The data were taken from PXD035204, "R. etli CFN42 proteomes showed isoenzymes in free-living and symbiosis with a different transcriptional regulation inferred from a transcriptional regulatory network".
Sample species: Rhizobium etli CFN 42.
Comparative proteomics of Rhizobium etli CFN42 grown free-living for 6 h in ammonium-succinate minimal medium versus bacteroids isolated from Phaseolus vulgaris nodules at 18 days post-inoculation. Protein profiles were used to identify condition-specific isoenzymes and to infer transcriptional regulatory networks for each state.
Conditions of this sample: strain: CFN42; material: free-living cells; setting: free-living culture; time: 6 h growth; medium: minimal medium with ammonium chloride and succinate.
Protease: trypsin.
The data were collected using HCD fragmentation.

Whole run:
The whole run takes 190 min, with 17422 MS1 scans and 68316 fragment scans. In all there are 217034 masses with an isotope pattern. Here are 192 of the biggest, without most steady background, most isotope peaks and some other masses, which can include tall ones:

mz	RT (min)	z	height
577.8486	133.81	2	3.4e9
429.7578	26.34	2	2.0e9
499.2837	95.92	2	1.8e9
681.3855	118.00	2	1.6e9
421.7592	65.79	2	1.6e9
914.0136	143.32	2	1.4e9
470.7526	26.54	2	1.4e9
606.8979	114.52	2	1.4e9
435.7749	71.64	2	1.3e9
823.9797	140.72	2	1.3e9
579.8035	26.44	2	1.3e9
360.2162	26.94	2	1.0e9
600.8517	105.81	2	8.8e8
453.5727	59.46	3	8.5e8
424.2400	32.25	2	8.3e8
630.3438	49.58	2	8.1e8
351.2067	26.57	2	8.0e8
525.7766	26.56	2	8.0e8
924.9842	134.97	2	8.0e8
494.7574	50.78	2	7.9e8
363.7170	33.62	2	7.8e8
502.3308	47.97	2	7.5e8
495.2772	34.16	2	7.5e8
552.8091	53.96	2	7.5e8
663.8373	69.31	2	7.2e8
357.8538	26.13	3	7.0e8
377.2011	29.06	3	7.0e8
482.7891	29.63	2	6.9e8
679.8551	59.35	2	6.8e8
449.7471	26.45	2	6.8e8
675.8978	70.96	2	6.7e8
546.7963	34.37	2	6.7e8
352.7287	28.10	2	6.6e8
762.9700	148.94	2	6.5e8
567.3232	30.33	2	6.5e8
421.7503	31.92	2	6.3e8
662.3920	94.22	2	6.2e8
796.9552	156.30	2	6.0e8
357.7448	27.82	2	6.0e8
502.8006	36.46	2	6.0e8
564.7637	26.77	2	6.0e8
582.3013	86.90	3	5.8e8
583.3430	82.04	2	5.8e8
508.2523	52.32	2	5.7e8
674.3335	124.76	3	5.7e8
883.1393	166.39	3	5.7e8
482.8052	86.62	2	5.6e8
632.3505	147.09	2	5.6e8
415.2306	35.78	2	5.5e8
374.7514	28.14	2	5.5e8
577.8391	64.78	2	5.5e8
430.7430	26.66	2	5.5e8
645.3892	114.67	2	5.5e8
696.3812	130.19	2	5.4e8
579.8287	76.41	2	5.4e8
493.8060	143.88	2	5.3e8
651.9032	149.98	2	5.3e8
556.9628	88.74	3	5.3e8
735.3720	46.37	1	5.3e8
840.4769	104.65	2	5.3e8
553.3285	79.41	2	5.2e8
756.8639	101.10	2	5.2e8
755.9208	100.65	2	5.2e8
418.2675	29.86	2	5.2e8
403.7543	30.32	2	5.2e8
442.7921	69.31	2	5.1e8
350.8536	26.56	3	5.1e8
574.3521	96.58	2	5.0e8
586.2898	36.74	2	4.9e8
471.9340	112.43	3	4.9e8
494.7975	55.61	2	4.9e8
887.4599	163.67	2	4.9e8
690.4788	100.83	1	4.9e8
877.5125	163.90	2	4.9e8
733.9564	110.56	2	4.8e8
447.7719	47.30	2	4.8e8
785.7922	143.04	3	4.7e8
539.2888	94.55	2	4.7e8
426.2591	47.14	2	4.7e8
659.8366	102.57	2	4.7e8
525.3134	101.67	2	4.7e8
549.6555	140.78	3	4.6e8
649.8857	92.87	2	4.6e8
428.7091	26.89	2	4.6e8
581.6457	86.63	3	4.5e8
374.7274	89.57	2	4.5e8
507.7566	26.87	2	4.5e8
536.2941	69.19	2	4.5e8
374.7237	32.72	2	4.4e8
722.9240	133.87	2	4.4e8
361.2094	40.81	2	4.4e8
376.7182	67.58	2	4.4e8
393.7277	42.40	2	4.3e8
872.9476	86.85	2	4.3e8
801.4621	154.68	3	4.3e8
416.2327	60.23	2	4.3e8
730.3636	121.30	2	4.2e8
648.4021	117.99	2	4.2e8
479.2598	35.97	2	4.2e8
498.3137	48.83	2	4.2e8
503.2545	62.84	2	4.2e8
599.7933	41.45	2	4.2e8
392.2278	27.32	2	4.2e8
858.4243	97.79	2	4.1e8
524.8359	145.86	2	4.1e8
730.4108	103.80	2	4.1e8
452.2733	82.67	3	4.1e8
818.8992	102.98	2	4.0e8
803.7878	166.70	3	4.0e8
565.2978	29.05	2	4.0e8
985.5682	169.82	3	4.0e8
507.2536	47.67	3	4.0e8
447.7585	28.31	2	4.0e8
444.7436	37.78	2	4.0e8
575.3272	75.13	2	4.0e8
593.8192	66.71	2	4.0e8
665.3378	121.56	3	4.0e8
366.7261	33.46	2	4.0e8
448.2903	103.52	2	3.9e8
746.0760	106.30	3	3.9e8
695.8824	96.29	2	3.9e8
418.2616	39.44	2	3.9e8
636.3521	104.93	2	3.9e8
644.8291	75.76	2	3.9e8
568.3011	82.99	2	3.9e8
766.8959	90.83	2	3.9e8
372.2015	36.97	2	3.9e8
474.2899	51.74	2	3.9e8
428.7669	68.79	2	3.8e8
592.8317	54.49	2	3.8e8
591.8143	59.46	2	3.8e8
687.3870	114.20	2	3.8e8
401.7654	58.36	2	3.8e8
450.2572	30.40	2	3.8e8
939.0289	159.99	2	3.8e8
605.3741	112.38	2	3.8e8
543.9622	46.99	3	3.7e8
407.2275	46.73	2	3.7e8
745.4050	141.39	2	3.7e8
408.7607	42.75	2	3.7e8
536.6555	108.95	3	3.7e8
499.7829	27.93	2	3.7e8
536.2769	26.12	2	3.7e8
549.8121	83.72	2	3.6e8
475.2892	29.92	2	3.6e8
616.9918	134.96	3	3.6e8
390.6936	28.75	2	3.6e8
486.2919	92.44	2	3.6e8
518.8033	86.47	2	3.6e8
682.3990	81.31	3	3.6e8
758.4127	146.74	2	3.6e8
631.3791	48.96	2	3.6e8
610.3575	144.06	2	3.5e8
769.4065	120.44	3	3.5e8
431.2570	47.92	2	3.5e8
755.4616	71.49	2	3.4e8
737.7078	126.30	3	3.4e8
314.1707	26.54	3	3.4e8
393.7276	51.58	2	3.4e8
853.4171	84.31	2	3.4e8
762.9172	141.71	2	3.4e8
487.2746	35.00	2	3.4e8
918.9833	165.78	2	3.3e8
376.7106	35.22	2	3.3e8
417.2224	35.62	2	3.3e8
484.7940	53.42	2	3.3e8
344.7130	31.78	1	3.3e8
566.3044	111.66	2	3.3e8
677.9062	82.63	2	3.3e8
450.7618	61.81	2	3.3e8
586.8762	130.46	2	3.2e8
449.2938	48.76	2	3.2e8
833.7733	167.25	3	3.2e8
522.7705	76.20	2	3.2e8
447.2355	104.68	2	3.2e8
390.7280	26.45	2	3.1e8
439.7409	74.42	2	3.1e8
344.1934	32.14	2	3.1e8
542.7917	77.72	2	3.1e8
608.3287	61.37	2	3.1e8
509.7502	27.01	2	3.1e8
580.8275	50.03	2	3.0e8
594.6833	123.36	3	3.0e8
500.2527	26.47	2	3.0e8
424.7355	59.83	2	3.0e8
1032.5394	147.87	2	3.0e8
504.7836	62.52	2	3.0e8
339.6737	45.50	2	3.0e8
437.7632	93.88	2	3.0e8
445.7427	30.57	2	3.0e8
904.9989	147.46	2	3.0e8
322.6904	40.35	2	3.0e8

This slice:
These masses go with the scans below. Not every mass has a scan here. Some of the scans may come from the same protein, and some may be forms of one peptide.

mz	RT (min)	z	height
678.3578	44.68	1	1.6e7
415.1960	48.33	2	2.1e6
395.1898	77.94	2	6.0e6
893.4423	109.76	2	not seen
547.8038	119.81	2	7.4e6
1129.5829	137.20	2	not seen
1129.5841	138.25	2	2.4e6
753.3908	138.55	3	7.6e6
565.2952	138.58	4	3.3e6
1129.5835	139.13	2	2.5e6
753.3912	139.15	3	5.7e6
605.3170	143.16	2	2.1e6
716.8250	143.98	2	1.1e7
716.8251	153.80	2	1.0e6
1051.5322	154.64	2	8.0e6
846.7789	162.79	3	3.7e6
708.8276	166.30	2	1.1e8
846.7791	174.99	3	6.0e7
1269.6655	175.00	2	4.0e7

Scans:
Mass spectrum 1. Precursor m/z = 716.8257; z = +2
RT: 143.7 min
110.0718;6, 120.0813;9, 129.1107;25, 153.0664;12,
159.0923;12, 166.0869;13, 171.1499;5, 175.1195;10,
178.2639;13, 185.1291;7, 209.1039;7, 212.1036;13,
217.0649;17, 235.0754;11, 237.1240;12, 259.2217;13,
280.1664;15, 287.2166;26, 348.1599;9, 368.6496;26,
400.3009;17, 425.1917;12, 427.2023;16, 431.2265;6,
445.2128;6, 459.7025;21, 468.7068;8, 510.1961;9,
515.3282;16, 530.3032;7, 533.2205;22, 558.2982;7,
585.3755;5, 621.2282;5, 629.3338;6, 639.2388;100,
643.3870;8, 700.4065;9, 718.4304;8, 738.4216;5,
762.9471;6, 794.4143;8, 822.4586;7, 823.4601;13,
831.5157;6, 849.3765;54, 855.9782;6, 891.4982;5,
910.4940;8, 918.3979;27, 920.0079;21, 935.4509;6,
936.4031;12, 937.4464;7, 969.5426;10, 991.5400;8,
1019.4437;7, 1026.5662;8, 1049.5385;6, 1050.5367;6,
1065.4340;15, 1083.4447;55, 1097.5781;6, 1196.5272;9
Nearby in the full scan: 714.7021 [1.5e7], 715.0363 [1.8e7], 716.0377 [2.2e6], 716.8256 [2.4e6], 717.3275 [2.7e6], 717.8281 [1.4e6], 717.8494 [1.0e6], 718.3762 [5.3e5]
Suggested sequence: HADDAEPLSM[Oxidation]LAF
Confidence in the match: near certain
Source protein: Elongation factor G (fusA, Q2K9L9)
Identified fragments: 166.0869: y1, 237.1240: y2, 794.4143: y7, 209.1039: b2, 510.1961: b5, 639.2388: b6, 368.6496: b7 2+, 849.3765: b8, 425.1917: b8 2+, 936.4031: b9, 468.7068: b9 2+, 1083.4447: b10, 1196.5272: b11, 621.2282: b6-H2O, 918.3979: b9-H2O, 459.7025: b9-H2O 2+, 1019.4437: b10-CH4SO, 1065.4340: b10-H2O, 533.2205: b10-H2O 2+, 185.1291: internal LA, 217.0649: internal SM[Oxidation]-H2O, 235.0754: internal SM[Oxidation], 348.1599: internal LSM[Oxidation], 445.2128: internal PLSM[Oxidation], 558.2982: internal PLSM[Oxidation]L, 629.3338: internal PLSM[Oxidation]LA, 110.0718: immonium H, 120.0813: immonium F

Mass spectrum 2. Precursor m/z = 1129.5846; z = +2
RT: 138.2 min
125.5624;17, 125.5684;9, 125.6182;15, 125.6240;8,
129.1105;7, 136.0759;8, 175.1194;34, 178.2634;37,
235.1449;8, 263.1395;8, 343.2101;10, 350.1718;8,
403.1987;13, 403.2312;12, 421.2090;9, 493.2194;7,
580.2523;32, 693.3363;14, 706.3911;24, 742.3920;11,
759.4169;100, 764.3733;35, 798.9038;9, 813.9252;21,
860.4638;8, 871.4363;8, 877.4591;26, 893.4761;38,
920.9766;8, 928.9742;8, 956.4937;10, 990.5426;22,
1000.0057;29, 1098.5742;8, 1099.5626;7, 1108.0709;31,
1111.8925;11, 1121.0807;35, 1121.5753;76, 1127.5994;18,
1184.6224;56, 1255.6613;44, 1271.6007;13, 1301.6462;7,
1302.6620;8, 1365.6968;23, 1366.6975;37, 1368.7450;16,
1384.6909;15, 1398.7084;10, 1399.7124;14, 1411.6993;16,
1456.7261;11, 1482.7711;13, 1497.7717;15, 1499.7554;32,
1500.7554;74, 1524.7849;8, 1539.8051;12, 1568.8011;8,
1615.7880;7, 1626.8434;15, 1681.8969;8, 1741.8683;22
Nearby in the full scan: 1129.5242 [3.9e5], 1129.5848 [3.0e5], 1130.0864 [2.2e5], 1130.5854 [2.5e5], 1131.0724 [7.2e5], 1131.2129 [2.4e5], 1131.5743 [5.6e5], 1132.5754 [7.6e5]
Suggested sequence: RFNIIDTPGHVDFTIEVER
Confidence in the match: very likely
Source protein: Elongation factor G (fusA, Q2K9L9)
Identified fragments: 175.1194: y1, 403.2312: y3, 893.4761: y7, 1301.6462: y11, 1398.7084: y12, 1499.7554: y13, 920.9766: y16 2+, 759.4169: b6, 860.4638: b7, 1365.6968: b12, 742.3920: b6-NH3, 798.9038: b14-NH3 2+, 1121.0807: prec-NH3 2+, 1121.5753: prec-NH3 2+ 13C, 1366.6975: b12 13C, 1399.7124: y12 13C

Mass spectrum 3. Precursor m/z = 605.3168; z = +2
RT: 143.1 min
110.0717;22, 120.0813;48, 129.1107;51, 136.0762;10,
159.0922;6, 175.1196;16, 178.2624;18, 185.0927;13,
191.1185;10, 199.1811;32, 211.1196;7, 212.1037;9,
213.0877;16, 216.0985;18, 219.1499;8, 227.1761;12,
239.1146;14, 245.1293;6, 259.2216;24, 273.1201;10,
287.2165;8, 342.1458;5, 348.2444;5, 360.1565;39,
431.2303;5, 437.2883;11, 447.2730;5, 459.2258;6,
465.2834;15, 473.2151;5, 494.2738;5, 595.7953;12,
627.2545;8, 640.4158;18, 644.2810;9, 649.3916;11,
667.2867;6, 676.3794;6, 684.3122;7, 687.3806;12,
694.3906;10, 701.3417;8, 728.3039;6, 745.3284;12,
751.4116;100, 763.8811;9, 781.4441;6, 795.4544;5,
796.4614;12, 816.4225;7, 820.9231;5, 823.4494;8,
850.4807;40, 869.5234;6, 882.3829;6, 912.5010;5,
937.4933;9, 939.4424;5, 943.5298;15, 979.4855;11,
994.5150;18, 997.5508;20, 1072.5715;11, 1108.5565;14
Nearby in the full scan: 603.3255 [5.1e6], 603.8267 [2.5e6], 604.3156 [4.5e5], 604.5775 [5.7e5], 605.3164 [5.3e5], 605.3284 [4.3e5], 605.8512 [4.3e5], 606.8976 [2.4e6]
Suggested sequence: DPFVGSLTFAR
Confidence in the match: near certain
Source protein: Elongation factor G (fusA, Q2K9L9)
Identified fragments: 175.1196: y1, 494.2738: y4, 694.3906: y6, 751.4116: y7, 850.4807: y8, 997.5508: y9, 213.0877: b2, 360.1565: b3, 459.2258: b4, 676.3794: y6-H2O, 342.1458: b3-H2O, 185.0927: a2, 431.2303: a4, 120.0813: immonium F

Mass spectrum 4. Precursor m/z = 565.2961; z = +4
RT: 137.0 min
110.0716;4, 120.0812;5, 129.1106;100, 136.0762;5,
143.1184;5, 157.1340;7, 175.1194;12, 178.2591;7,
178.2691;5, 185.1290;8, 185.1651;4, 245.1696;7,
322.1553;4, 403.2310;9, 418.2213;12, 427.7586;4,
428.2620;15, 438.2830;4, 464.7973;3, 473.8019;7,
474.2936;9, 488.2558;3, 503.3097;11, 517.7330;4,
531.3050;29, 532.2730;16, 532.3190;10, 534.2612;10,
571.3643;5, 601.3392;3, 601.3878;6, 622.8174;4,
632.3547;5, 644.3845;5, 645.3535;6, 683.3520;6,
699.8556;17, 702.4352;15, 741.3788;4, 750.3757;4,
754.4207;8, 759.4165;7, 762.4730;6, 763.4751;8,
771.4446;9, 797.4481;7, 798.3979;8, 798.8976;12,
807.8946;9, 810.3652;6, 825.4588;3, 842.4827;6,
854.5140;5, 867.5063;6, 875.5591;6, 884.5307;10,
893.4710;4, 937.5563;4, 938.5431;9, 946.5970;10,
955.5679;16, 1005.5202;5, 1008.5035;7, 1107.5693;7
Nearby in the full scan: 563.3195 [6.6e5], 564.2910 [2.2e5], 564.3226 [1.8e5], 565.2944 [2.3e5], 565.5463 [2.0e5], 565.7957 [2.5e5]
Same neutral mass as scan 2, at another charge. The peaks in common include scan 2's b6, y1, y3 and y7.
Suggested sequence: RFNIIDTPGHVDFTIEVER
Confidence in the match: near certain
Source protein: Elongation factor G (fusA, Q2K9L9)
Identified fragments: 175.1194: y1, 403.2310: y3, 532.2730: y4, 645.3535: y5, 893.4710: y7, 1008.5035: y8, 1107.5693: y9, 622.8174: y10 2+, 699.8556: y12 2+, 750.3757: y13 2+, 807.8946: y14 2+, 418.2213: b3, 531.3050: b4, 644.3845: b5, 759.4165: b6, 683.3520: b12 2+, 741.3788: y13-H2O 2+, 798.3979: b14-H2O 2+, 798.8976: b14-NH3 2+, 503.3097: a4, 110.0716: immonium H, 120.0812: immonium F

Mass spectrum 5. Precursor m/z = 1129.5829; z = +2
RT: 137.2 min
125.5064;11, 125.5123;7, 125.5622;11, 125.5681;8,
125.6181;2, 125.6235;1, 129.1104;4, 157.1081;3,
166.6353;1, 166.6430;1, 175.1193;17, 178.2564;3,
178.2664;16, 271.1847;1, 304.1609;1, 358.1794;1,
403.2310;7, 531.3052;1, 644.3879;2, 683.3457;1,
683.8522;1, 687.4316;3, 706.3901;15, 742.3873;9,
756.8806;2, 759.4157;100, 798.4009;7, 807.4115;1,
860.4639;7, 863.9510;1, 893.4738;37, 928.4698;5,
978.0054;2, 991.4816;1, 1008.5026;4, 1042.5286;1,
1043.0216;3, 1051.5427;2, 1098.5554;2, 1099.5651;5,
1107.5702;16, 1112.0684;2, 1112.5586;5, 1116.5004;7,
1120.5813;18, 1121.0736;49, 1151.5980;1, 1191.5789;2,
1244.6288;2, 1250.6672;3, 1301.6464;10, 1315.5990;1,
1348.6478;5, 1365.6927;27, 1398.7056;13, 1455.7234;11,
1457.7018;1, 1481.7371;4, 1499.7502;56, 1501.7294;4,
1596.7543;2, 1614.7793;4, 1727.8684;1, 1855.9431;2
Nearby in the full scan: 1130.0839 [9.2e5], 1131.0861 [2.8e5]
The same precursor as scan 2. Shared peaks include that scan's b7, b12, y1, y3, y7, y11, y12 and y13.
Suggested sequence: RFNIIDTPGHVDFTIEVER
Confidence in the match: near certain
Source protein: Elongation factor G (fusA, Q2K9L9)
Identified fragments: 175.1193: y1, 304.1609: y2, 403.2310: y3, 893.4738: y7, 1008.5026: y8, 1107.5702: y9, 1244.6288: y10, 1301.6464: y11, 1398.7056: y12, 1499.7502: y13, 1614.7793: y14, 1727.8684: y15, 1051.5427: y18 2+, 531.3052: b4, 644.3879: b5, 759.4157: b6, 860.4639: b7, 1151.5980: b10, 1250.6672: b11, 1365.6927: b12, 683.3457: b12 2+, 756.8806: b13 2+, 807.4115: b14 2+, 863.9510: b15 2+, 1855.9431: b16, 928.4698: b16 2+, 978.0054: b17 2+, 1042.5286: b18 2+, 157.1081: y1-H2O, 991.4816: y8-NH3, 1481.7371: y13-H2O, 1043.0216: y18-NH3 2+, 742.3873: b6-NH3, 798.4009: b14-H2O 2+, 1120.5813: prec-H2O 2+, 1121.0736: prec-NH3 2+, 683.8522: b12 2+ 13C

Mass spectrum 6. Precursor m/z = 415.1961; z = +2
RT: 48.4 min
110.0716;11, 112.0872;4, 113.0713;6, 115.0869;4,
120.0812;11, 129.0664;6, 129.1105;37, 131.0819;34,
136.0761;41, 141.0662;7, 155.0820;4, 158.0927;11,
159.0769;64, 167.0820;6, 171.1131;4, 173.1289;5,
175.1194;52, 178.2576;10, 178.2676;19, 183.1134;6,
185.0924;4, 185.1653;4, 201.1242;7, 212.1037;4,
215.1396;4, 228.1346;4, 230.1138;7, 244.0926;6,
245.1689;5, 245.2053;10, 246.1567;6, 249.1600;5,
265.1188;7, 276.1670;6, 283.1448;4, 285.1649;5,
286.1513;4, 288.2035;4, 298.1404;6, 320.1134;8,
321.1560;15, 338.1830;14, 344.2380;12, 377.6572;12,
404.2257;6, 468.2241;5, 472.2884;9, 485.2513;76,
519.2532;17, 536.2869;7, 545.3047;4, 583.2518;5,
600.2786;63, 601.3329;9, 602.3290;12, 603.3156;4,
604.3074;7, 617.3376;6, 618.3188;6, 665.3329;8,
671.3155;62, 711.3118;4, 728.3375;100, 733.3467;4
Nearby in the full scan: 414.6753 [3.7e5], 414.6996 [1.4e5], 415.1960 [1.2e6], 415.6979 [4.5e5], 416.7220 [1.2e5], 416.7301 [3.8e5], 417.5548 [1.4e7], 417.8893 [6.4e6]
Suggested sequence: TGADFYR
Confidence in the match: near certain
Source protein: Elongation factor G (fusA, Q2K9L9)
Identified fragments: 175.1194: y1, 338.1830: y2, 485.2513: y3, 600.2786: y4, 671.3155: y5, 728.3375: y6, 159.0769: b2, 230.1138: b3, 158.0927: y1-NH3, 321.1560: y2-NH3, 468.2241: y3-NH3, 583.2518: y4-NH3, 711.3118: y6-NH3, 141.0662: b2-H2O, 212.1037: b3-H2O, 131.0819: a2, 129.0664: internal GA, 244.0926: internal GAD, 112.0872: immonium R-NH3, 120.0812: immonium F, 136.0761: immonium Y

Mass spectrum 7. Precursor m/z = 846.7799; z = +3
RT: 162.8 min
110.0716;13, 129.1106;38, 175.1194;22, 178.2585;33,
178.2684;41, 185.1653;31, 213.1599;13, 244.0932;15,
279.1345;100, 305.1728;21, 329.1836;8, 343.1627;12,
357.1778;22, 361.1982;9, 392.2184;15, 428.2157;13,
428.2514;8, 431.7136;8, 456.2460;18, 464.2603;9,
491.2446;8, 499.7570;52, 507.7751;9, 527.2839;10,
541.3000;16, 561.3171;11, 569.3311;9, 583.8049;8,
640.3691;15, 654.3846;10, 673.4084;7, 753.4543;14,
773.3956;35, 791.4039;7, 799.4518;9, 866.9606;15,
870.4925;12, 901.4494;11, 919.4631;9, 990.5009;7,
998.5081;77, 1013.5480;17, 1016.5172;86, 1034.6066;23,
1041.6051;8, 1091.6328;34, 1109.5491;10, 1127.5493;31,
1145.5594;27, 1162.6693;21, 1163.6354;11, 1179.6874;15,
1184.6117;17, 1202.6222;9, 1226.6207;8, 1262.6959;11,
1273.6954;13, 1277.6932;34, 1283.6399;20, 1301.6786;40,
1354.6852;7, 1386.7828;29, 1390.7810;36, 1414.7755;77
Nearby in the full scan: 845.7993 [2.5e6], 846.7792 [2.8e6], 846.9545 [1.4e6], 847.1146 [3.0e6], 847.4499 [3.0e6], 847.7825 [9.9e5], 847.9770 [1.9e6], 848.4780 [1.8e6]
Suggested sequence: VLDGAIALLDANAGVEPQTETVWR
Confidence in the match: near certain
Source protein: Elongation factor G (fusA, Q2K9L9)
Identified fragments: 175.1194: y1, 361.1982: y2, 561.3171: y4, 791.4039: y6, 919.4631: y7, 1016.5172: y8, 1145.5594: y9, 213.1599: b2, 456.2460: b5, 569.3311: b6, 640.3691: b7, 753.4543: b8, 773.3956: y6-H2O, 901.4494: y7-H2O, 998.5081: y8-H2O, 499.7570: y8-H2O 2+, 1127.5493: y9-H2O, 1226.6207: y10-H2O, 1283.6399: y11-H2O, 1354.6852: y12-H2O, 185.1653: a2, 428.2514: a5, 244.0932: internal DGA, 357.1778: internal LDGA

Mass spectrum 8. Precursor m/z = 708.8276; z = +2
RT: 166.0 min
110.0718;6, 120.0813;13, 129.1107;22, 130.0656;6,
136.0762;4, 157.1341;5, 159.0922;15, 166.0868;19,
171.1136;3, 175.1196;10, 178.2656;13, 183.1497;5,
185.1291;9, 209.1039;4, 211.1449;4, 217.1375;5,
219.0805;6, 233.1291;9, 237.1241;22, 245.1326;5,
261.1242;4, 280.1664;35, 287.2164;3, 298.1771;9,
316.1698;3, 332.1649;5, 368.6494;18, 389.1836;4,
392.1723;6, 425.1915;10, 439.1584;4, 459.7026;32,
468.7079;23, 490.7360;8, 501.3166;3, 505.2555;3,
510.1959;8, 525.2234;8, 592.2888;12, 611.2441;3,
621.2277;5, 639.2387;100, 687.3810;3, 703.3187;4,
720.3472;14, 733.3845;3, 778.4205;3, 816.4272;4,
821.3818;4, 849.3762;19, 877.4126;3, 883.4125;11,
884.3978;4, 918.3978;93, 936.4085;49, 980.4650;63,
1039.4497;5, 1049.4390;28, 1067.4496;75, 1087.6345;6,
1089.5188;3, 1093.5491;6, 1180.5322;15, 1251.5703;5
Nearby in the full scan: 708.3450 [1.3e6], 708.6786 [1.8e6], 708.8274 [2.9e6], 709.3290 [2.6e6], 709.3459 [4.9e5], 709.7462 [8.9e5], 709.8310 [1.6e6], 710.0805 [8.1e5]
Relative to scan 1, this peptide measures about 16.00 Da lighter. Shared peaks include scan 1's b6, b7 2+, b8, b8 2+, b9, b9 2+, y1 and y2. Moved by the same mass: scan 1's b10 to 1067.4496, b11 to 1180.5322, y7 to 778.4205.
Suggested sequence: HADDAEPLSMLAF
Confidence in the match: near certain
Source protein: Elongation factor G (fusA, Q2K9L9)
Identified fragments: 166.0868: y1, 237.1241: y2, 778.4205: y7, 209.1039: b2, 439.1584: b4, 510.1959: b5, 639.2387: b6, 368.6494: b7 2+, 849.3762: b8, 425.1915: b8 2+, 936.4085: b9, 468.7079: b9 2+, 1067.4496: b10, 1180.5322: b11, 1251.5703: b12, 621.2277: b6-H2O, 918.3978: b9-H2O, 459.7026: b9-H2O 2+, 1049.4390: b10-H2O, 525.2234: b10-H2O 2+, 611.2441: a6, 821.3818: a8, 1039.4497: a10, 157.1341: internal LA-CO, 183.1497: internal PL-CO, 185.1291: internal LA, 211.1449: internal PL, 217.1375: internal ML-CO, 219.0805: internal SM, 245.1326: internal ML, 280.1664: internal PLS-H2O, 298.1771: internal PLS, 316.1698: internal MLA, 332.1649: internal LSM, 110.0718: immonium H, 120.0813: immonium F

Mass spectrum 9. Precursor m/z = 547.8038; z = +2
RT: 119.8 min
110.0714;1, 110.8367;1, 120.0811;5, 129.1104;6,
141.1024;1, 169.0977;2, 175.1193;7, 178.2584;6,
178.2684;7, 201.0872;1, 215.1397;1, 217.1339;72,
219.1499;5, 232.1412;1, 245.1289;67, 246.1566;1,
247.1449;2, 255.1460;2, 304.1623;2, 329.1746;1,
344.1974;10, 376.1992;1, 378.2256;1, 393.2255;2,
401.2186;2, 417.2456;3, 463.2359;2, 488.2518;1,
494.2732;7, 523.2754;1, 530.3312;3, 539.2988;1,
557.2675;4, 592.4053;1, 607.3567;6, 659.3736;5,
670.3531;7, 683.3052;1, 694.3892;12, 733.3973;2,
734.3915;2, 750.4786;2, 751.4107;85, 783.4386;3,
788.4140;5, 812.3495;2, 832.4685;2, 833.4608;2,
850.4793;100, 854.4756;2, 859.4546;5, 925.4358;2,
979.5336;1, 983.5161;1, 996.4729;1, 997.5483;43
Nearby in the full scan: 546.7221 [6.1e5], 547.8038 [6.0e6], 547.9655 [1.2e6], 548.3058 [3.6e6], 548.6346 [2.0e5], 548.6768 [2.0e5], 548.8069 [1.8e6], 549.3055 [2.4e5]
Against scan 3, this peptide measures about 115.03 Da lighter. Shared peaks include that scan's y1, y4, y6, y7, y8 and y9. Shifted by that mass: that scan's b3 to 245.1289 (b2 here), b4 to 344.1974 (b3 here).
Suggested sequence: PFVGSLTFAR
Confidence in the match: near certain
Source protein: Elongation factor G (fusA, Q2K9L9)
Identified fragments: 175.1193: y1, 246.1566: y2, 393.2255: y3, 494.2732: y4, 607.3567: y5, 694.3892: y6, 751.4107: y7, 850.4793: y8, 997.5483: y9, 245.1289: b2, 344.1974: b3, 401.2186: b4, 488.2518: b5, 376.1992: y3-NH3, 733.3973: y7-H2O, 734.3915: y7-NH3, 832.4685: y8-H2O, 833.4608: y8-NH3, 979.5336: y9-H2O, 217.1339: a2, 215.1397: internal LT, 219.1499: internal FV-CO, 247.1449: internal FV, 120.0811: immonium F

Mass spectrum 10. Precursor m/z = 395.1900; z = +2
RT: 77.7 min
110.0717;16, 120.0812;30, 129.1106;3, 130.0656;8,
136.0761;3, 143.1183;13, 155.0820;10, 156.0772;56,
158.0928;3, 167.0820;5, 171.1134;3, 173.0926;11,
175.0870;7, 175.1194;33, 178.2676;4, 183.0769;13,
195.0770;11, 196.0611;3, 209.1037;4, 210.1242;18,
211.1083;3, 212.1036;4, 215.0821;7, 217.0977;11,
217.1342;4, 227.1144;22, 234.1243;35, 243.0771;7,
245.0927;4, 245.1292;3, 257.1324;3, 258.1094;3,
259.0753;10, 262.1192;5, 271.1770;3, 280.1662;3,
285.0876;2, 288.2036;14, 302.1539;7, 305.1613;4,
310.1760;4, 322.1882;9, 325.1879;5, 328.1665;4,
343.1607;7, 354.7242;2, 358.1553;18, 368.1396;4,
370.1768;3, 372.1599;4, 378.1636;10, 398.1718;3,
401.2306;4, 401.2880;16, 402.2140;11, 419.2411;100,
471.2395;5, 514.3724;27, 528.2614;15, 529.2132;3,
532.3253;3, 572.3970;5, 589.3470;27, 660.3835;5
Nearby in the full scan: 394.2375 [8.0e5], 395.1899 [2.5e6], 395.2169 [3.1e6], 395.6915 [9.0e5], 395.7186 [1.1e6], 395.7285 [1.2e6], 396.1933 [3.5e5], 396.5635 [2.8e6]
Suggested sequence: NFGIMAH
Confidence in the match: near certain
Source protein: Elongation factor G (fusA, Q2K9L9)
Identified fragments: 156.0772: y1, 227.1144: y2, 358.1553: y3, 471.2395: y4, 528.2614: y5, 262.1192: b2, 209.1037: y2-H2O, 245.0927: b2-NH3, 234.1243: a2, 302.1539: internal GIM, 110.0717: immonium H, 120.0812: immonium F

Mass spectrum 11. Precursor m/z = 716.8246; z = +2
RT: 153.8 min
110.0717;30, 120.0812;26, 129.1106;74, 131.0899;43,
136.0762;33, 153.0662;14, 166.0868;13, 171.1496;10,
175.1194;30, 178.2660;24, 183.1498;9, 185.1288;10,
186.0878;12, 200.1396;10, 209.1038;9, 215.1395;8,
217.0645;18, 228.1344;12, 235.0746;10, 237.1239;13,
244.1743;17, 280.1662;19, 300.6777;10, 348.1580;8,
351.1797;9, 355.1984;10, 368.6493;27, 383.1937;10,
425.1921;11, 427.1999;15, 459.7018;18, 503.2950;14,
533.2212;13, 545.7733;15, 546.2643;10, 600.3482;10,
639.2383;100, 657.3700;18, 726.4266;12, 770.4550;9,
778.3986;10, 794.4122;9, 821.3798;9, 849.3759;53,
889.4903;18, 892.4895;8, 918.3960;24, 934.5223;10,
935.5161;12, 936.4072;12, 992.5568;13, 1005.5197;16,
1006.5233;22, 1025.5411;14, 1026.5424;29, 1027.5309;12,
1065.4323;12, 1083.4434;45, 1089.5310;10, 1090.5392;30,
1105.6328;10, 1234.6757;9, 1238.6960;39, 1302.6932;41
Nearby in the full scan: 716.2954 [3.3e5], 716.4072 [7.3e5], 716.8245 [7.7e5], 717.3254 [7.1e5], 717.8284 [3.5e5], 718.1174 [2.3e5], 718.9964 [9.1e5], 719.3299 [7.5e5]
Same precursor as scan 1, but 10 min later. Shared peaks include that scan's b7 2+, b8, b8 2+, b9, b10, y1, y2 and y7.
Suggested sequence: HADDAEPLSM[Oxidation]LAF
Confidence in the match: near certain
Source protein: Elongation factor G (fusA, Q2K9L9)
Identified fragments: 166.0868: y1, 237.1239: y2, 794.4122: y7, 209.1038: b2, 639.2383: b6, 368.6493: b7 2+, 849.3759: b8, 425.1921: b8 2+, 936.4072: b9, 1083.4434: b10, 918.3960: b9-H2O, 459.7018: b9-H2O 2+, 1065.4323: b10-H2O, 533.2212: b10-H2O 2+, 821.3798: a8, 348.1580: internal LSM[Oxidation], 110.0717: immonium H, 120.0812: immonium F

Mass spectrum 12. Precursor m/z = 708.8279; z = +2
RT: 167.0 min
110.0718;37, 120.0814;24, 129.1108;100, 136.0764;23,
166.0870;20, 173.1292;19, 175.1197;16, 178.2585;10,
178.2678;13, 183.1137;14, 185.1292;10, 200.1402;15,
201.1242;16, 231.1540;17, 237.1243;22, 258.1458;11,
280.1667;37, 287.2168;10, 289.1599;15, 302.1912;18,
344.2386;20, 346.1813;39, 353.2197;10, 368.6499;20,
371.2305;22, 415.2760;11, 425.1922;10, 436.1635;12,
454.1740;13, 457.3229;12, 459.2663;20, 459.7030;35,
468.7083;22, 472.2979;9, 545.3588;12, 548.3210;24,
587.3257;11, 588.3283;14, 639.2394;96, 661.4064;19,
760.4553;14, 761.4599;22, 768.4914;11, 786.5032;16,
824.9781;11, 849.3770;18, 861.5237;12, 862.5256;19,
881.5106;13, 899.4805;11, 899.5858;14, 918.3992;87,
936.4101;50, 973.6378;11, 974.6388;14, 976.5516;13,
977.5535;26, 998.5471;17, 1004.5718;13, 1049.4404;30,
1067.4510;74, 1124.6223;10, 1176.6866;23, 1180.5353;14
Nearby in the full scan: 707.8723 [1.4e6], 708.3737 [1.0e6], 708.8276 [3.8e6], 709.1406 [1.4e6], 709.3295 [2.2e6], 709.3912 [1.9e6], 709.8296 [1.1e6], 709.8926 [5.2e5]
Same precursor as scan 8. Recurring here: scan 8's b8, b8 2+, b9, b9 2+, b10, b11, y1 and y2.
Suggested sequence: HADDAEPLSMLAF
Confidence in the match: near certain
Source protein: Elongation factor G (fusA, Q2K9L9)
Identified fragments: 166.0870: y1, 237.1243: y2, 639.2394: b6, 368.6499: b7 2+, 849.3770: b8, 425.1922: b8 2+, 936.4101: b9, 468.7083: b9 2+, 1067.4510: b10, 1180.5353: b11, 918.3992: b9-H2O, 459.7030: b9-H2O 2+, 1049.4404: b10-H2O, 110.0718: immonium H, 120.0814: immonium F

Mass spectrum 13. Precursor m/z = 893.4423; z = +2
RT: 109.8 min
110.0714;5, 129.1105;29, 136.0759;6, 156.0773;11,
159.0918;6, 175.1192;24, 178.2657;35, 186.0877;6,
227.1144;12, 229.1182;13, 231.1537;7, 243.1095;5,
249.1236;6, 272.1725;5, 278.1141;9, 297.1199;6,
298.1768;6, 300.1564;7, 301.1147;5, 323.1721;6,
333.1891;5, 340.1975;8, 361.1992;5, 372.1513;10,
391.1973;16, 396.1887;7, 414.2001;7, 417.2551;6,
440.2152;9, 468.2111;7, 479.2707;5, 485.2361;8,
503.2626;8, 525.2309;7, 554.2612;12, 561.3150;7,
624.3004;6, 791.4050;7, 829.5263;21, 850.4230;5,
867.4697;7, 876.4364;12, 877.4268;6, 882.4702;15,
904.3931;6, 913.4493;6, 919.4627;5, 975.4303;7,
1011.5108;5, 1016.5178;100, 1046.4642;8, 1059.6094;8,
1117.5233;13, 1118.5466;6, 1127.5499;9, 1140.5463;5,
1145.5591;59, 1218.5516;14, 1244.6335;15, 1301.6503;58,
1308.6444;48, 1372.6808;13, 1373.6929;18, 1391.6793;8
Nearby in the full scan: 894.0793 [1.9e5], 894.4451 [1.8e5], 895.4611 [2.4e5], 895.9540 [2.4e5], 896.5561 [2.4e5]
Against scan 7, the neutral mass is about 752.45 Da lighter. Shared peaks include scan 7's y1, y2, y4, y6, y7, y8 and y9.
Suggested sequence: LDANAGVEPQTETVWR
Confidence in the match: near certain
Source protein: Elongation factor G (fusA, Q2K9L9)
Identified fragments: 175.1192: y1, 361.1992: y2, 561.3150: y4, 791.4050: y6, 919.4627: y7, 1016.5178: y8, 1145.5591: y9, 1244.6335: y10, 1301.6503: y11, 1372.6808: y12, 229.1182: b2, 300.1564: b3, 414.2001: b4, 485.2361: b5, 1127.5499: y9-H2O, 396.1887: b4-H2O, 468.2111: b5-NH3, 525.2309: b6-NH3, 624.3004: b7-NH3, 186.0877: internal AN, 243.1095: internal NAG, 301.1147: internal DAN, 372.1513: internal DANA, 159.0918: immonium W, 1373.6929: y12 13C

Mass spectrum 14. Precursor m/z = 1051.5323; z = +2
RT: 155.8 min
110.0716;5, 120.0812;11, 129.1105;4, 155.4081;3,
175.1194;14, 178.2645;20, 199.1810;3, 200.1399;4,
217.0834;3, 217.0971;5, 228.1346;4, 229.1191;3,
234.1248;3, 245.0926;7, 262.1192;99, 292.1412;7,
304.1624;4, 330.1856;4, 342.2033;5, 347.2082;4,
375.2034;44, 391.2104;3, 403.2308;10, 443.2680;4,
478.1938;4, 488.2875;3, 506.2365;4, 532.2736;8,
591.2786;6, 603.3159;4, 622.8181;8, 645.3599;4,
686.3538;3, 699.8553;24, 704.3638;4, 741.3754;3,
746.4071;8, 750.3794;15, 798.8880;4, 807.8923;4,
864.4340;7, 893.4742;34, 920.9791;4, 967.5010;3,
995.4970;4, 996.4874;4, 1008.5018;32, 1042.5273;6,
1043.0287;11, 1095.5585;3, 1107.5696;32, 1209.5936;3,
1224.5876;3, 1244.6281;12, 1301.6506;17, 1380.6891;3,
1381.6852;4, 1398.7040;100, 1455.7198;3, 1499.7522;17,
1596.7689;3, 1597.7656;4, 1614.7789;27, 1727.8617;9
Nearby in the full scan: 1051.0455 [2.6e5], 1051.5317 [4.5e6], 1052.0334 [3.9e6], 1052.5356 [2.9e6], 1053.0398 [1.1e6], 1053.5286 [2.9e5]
Relative to scan 5, the neutral mass is about 156.10 Da lighter. Shared peaks include scan 5's y8, y9, y10, y11, y12, y13, y14 and y15. Shifted by that mass: scan 5's b4 to 375.2034 (b3 here), b5 to 488.2875 (b4 here), b6 to 603.3159 (b5 here), b7 to 704.3638 (b6 here), b10 to 995.4970 (b9 here).
Suggested sequence: FNIIDTPGHVDFTIEVER
Confidence in the match: near certain
Source protein: Elongation factor G (fusA, Q2K9L9)
Identified fragments: 175.1194: y1, 304.1624: y2, 403.2308: y3, 532.2736: y4, 645.3599: y5, 746.4071: y6, 893.4742: y7, 1008.5018: y8, 1107.5696: y9, 1244.6281: y10, 622.8181: y10 2+, 1301.6506: y11, 1398.7040: y12, 699.8553: y12 2+, 1499.7522: y13, 750.3794: y13 2+, 1614.7789: y14, 807.8923: y14 2+, 1727.8617: y15, 864.4340: y15 2+, 920.9791: y16 2+, 262.1192: b2, 375.2034: b3, 488.2875: b4, 603.3159: b5, 704.3638: b6, 995.4970: b9, 1209.5936: b11, 1380.6891: y12-H2O, 1381.6852: y12-NH3, 741.3754: y13-H2O 2+, 1596.7689: y14-H2O, 1597.7656: y14-NH3, 798.8880: y14-H2O 2+, 245.0926: b2-NH3, 686.3538: b6-H2O, 234.1248: a2, 347.2082: a3, 967.5010: a9, 1042.5273: prec-H2O 2+, 1043.0287: prec-NH3 2+, 200.1399: internal NI-CO, 217.0834: internal DT, 228.1346: internal NI, 229.1191: internal ID, 292.1412: internal PGH, 342.2033: internal IID, 391.2104: internal PGHV, 506.2365: internal PGHVD, 110.0716: immonium H, 120.0812: immonium F

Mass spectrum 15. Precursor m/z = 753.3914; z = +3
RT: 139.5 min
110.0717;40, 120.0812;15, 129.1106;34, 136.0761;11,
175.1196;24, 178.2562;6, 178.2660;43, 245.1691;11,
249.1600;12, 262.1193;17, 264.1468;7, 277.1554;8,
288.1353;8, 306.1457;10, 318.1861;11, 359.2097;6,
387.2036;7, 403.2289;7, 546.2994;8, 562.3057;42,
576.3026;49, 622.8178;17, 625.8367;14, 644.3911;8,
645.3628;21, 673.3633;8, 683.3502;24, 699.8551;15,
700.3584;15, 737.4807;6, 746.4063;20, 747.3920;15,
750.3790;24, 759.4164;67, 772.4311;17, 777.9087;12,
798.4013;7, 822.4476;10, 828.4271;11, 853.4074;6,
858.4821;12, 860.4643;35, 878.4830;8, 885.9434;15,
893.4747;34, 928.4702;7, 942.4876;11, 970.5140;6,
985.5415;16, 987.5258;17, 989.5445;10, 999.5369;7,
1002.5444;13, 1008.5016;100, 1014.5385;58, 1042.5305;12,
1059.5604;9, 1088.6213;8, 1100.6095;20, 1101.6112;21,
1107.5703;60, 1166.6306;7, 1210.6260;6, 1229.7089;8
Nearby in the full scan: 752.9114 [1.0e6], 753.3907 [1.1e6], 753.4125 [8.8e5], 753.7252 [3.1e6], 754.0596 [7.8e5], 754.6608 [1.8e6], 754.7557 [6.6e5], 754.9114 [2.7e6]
Same neutral mass as scan 5, at another charge, but 2 min later. Recurring here: that scan's b12 2+, b16 2+, b18 2+, y1, y3, y7, y8 and y9.
Suggested sequence: RFNIIDTPGHVDFTIEVER
Confidence in the match: near certain
Source protein: Elongation factor G (fusA, Q2K9L9)
Identified fragments: 175.1196: y1, 403.2289: y3, 645.3628: y5, 746.4063: y6, 893.4747: y7, 1008.5016: y8, 1107.5703: y9, 622.8178: y10 2+, 699.8551: y12 2+, 750.3790: y13 2+, 644.3911: b5, 759.4164: b6, 860.4643: b7, 1014.5385: b9, 576.3026: b10 2+, 625.8367: b11 2+, 683.3502: b12 2+, 928.4702: b16 2+, 1042.5305: b18 2+, 798.4013: b14-H2O 2+, 747.3920: prec-H2O 3+, 262.1193: internal FN, 110.0717: immonium H, 120.0812: immonium F, 700.3584: y12 2+ 13C

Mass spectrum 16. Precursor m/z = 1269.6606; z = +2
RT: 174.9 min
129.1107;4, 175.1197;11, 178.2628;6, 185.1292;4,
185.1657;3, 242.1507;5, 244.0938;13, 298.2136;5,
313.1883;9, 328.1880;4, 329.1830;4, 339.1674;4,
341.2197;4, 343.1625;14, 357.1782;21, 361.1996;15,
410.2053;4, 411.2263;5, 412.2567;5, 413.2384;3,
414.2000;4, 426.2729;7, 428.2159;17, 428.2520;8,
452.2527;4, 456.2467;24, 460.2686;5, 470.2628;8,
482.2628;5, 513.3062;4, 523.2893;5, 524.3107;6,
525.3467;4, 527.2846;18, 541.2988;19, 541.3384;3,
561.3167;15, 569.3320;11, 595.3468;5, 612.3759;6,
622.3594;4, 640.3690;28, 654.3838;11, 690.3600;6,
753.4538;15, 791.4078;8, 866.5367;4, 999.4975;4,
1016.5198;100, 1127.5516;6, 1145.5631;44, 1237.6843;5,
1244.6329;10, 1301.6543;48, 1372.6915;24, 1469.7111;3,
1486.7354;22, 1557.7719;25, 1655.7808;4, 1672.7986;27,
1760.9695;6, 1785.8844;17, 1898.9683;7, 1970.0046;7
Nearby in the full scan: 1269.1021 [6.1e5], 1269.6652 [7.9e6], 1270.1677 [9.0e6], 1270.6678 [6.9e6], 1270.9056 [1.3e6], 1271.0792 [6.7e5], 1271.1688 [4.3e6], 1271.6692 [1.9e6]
Same neutral mass as scan 7, in a different charge state, but 12 min later. Shared peaks include that scan's b7, b8, y1, y2, y4, y6, y8 and y9.
Suggested sequence: VLDGAIALLDANAGVEPQTETVWR
Confidence in the match: near certain
Source protein: Elongation factor G (fusA, Q2K9L9)
Identified fragments: 175.1197: y1, 361.1996: y2, 460.2686: y3, 561.3167: y4, 690.3600: y5, 791.4078: y6, 1016.5198: y8, 1145.5631: y9, 1244.6329: y10, 1301.6543: y11, 1372.6915: y12, 1486.7354: y13, 1557.7719: y14, 1672.7986: y15, 1785.8844: y16, 1898.9683: y17, 1970.0046: y18, 328.1880: b3, 456.2467: b5, 569.3320: b6, 640.3690: b7, 753.4538: b8, 866.5367: b9, 1237.6843: b13, 999.4975: y8-NH3, 1127.5516: y9-H2O, 1469.7111: y13-NH3, 1655.7808: y15-NH3, 622.3594: b7-H2O, 185.1657: a2, 428.2520: a5, 541.3384: a6, 612.3759: a7, 185.1292: internal AI, 242.1507: internal GAI, 244.0938: internal DGA, 298.2136: internal IAL, 313.1883: internal GAIA, 357.1782: internal LDGA, 413.2384: internal ALLD, 414.2000: internal LDAN

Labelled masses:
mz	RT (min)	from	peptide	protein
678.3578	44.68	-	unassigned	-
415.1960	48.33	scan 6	TGADFYR	fusA
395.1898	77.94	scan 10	NFGIMAH	fusA
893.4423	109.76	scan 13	LDANAGVEPQTETVWR	fusA
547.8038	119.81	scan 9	PFVGSLTFAR	fusA
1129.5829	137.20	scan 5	RFNIIDTPGHVDFTIEVER	fusA
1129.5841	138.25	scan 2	RFNIIDTPGHVDFTIEVER	fusA
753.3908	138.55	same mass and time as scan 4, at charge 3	RFNIIDTPGHVDFTIEVER	fusA
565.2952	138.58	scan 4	RFNIIDTPGHVDFTIEVER	fusA
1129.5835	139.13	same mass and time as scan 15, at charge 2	RFNIIDTPGHVDFTIEVER	fusA
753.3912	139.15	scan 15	RFNIIDTPGHVDFTIEVER	fusA
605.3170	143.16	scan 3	DPFVGSLTFAR	fusA
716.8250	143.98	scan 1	HADDAEPLSM[Oxidation]LAF	fusA
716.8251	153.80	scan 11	HADDAEPLSM[Oxidation]LAF	fusA
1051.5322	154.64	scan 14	FNIIDTPGHVDFTIEVER	fusA
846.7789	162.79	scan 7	VLDGAIALLDANAGVEPQTETVWR	fusA
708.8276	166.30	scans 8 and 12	HADDAEPLSMLAF	fusA
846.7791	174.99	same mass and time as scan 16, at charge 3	VLDGAIALLDANAGVEPQTETVWR	fusA
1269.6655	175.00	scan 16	VLDGAIALLDANAGVEPQTETVWR	fusA

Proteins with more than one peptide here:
- Scans 1, 2, 3, 4, 5, 6, 7, 8, 9, 10, 11, 12, 13, 14, 15 and 16: 9 peptides of Elongation factor G (fusA, Q2K9L9). These scans cover residues 12-18, 81-99, 103-126, 145-151, 307-319 and 324-334 of its 699 residues.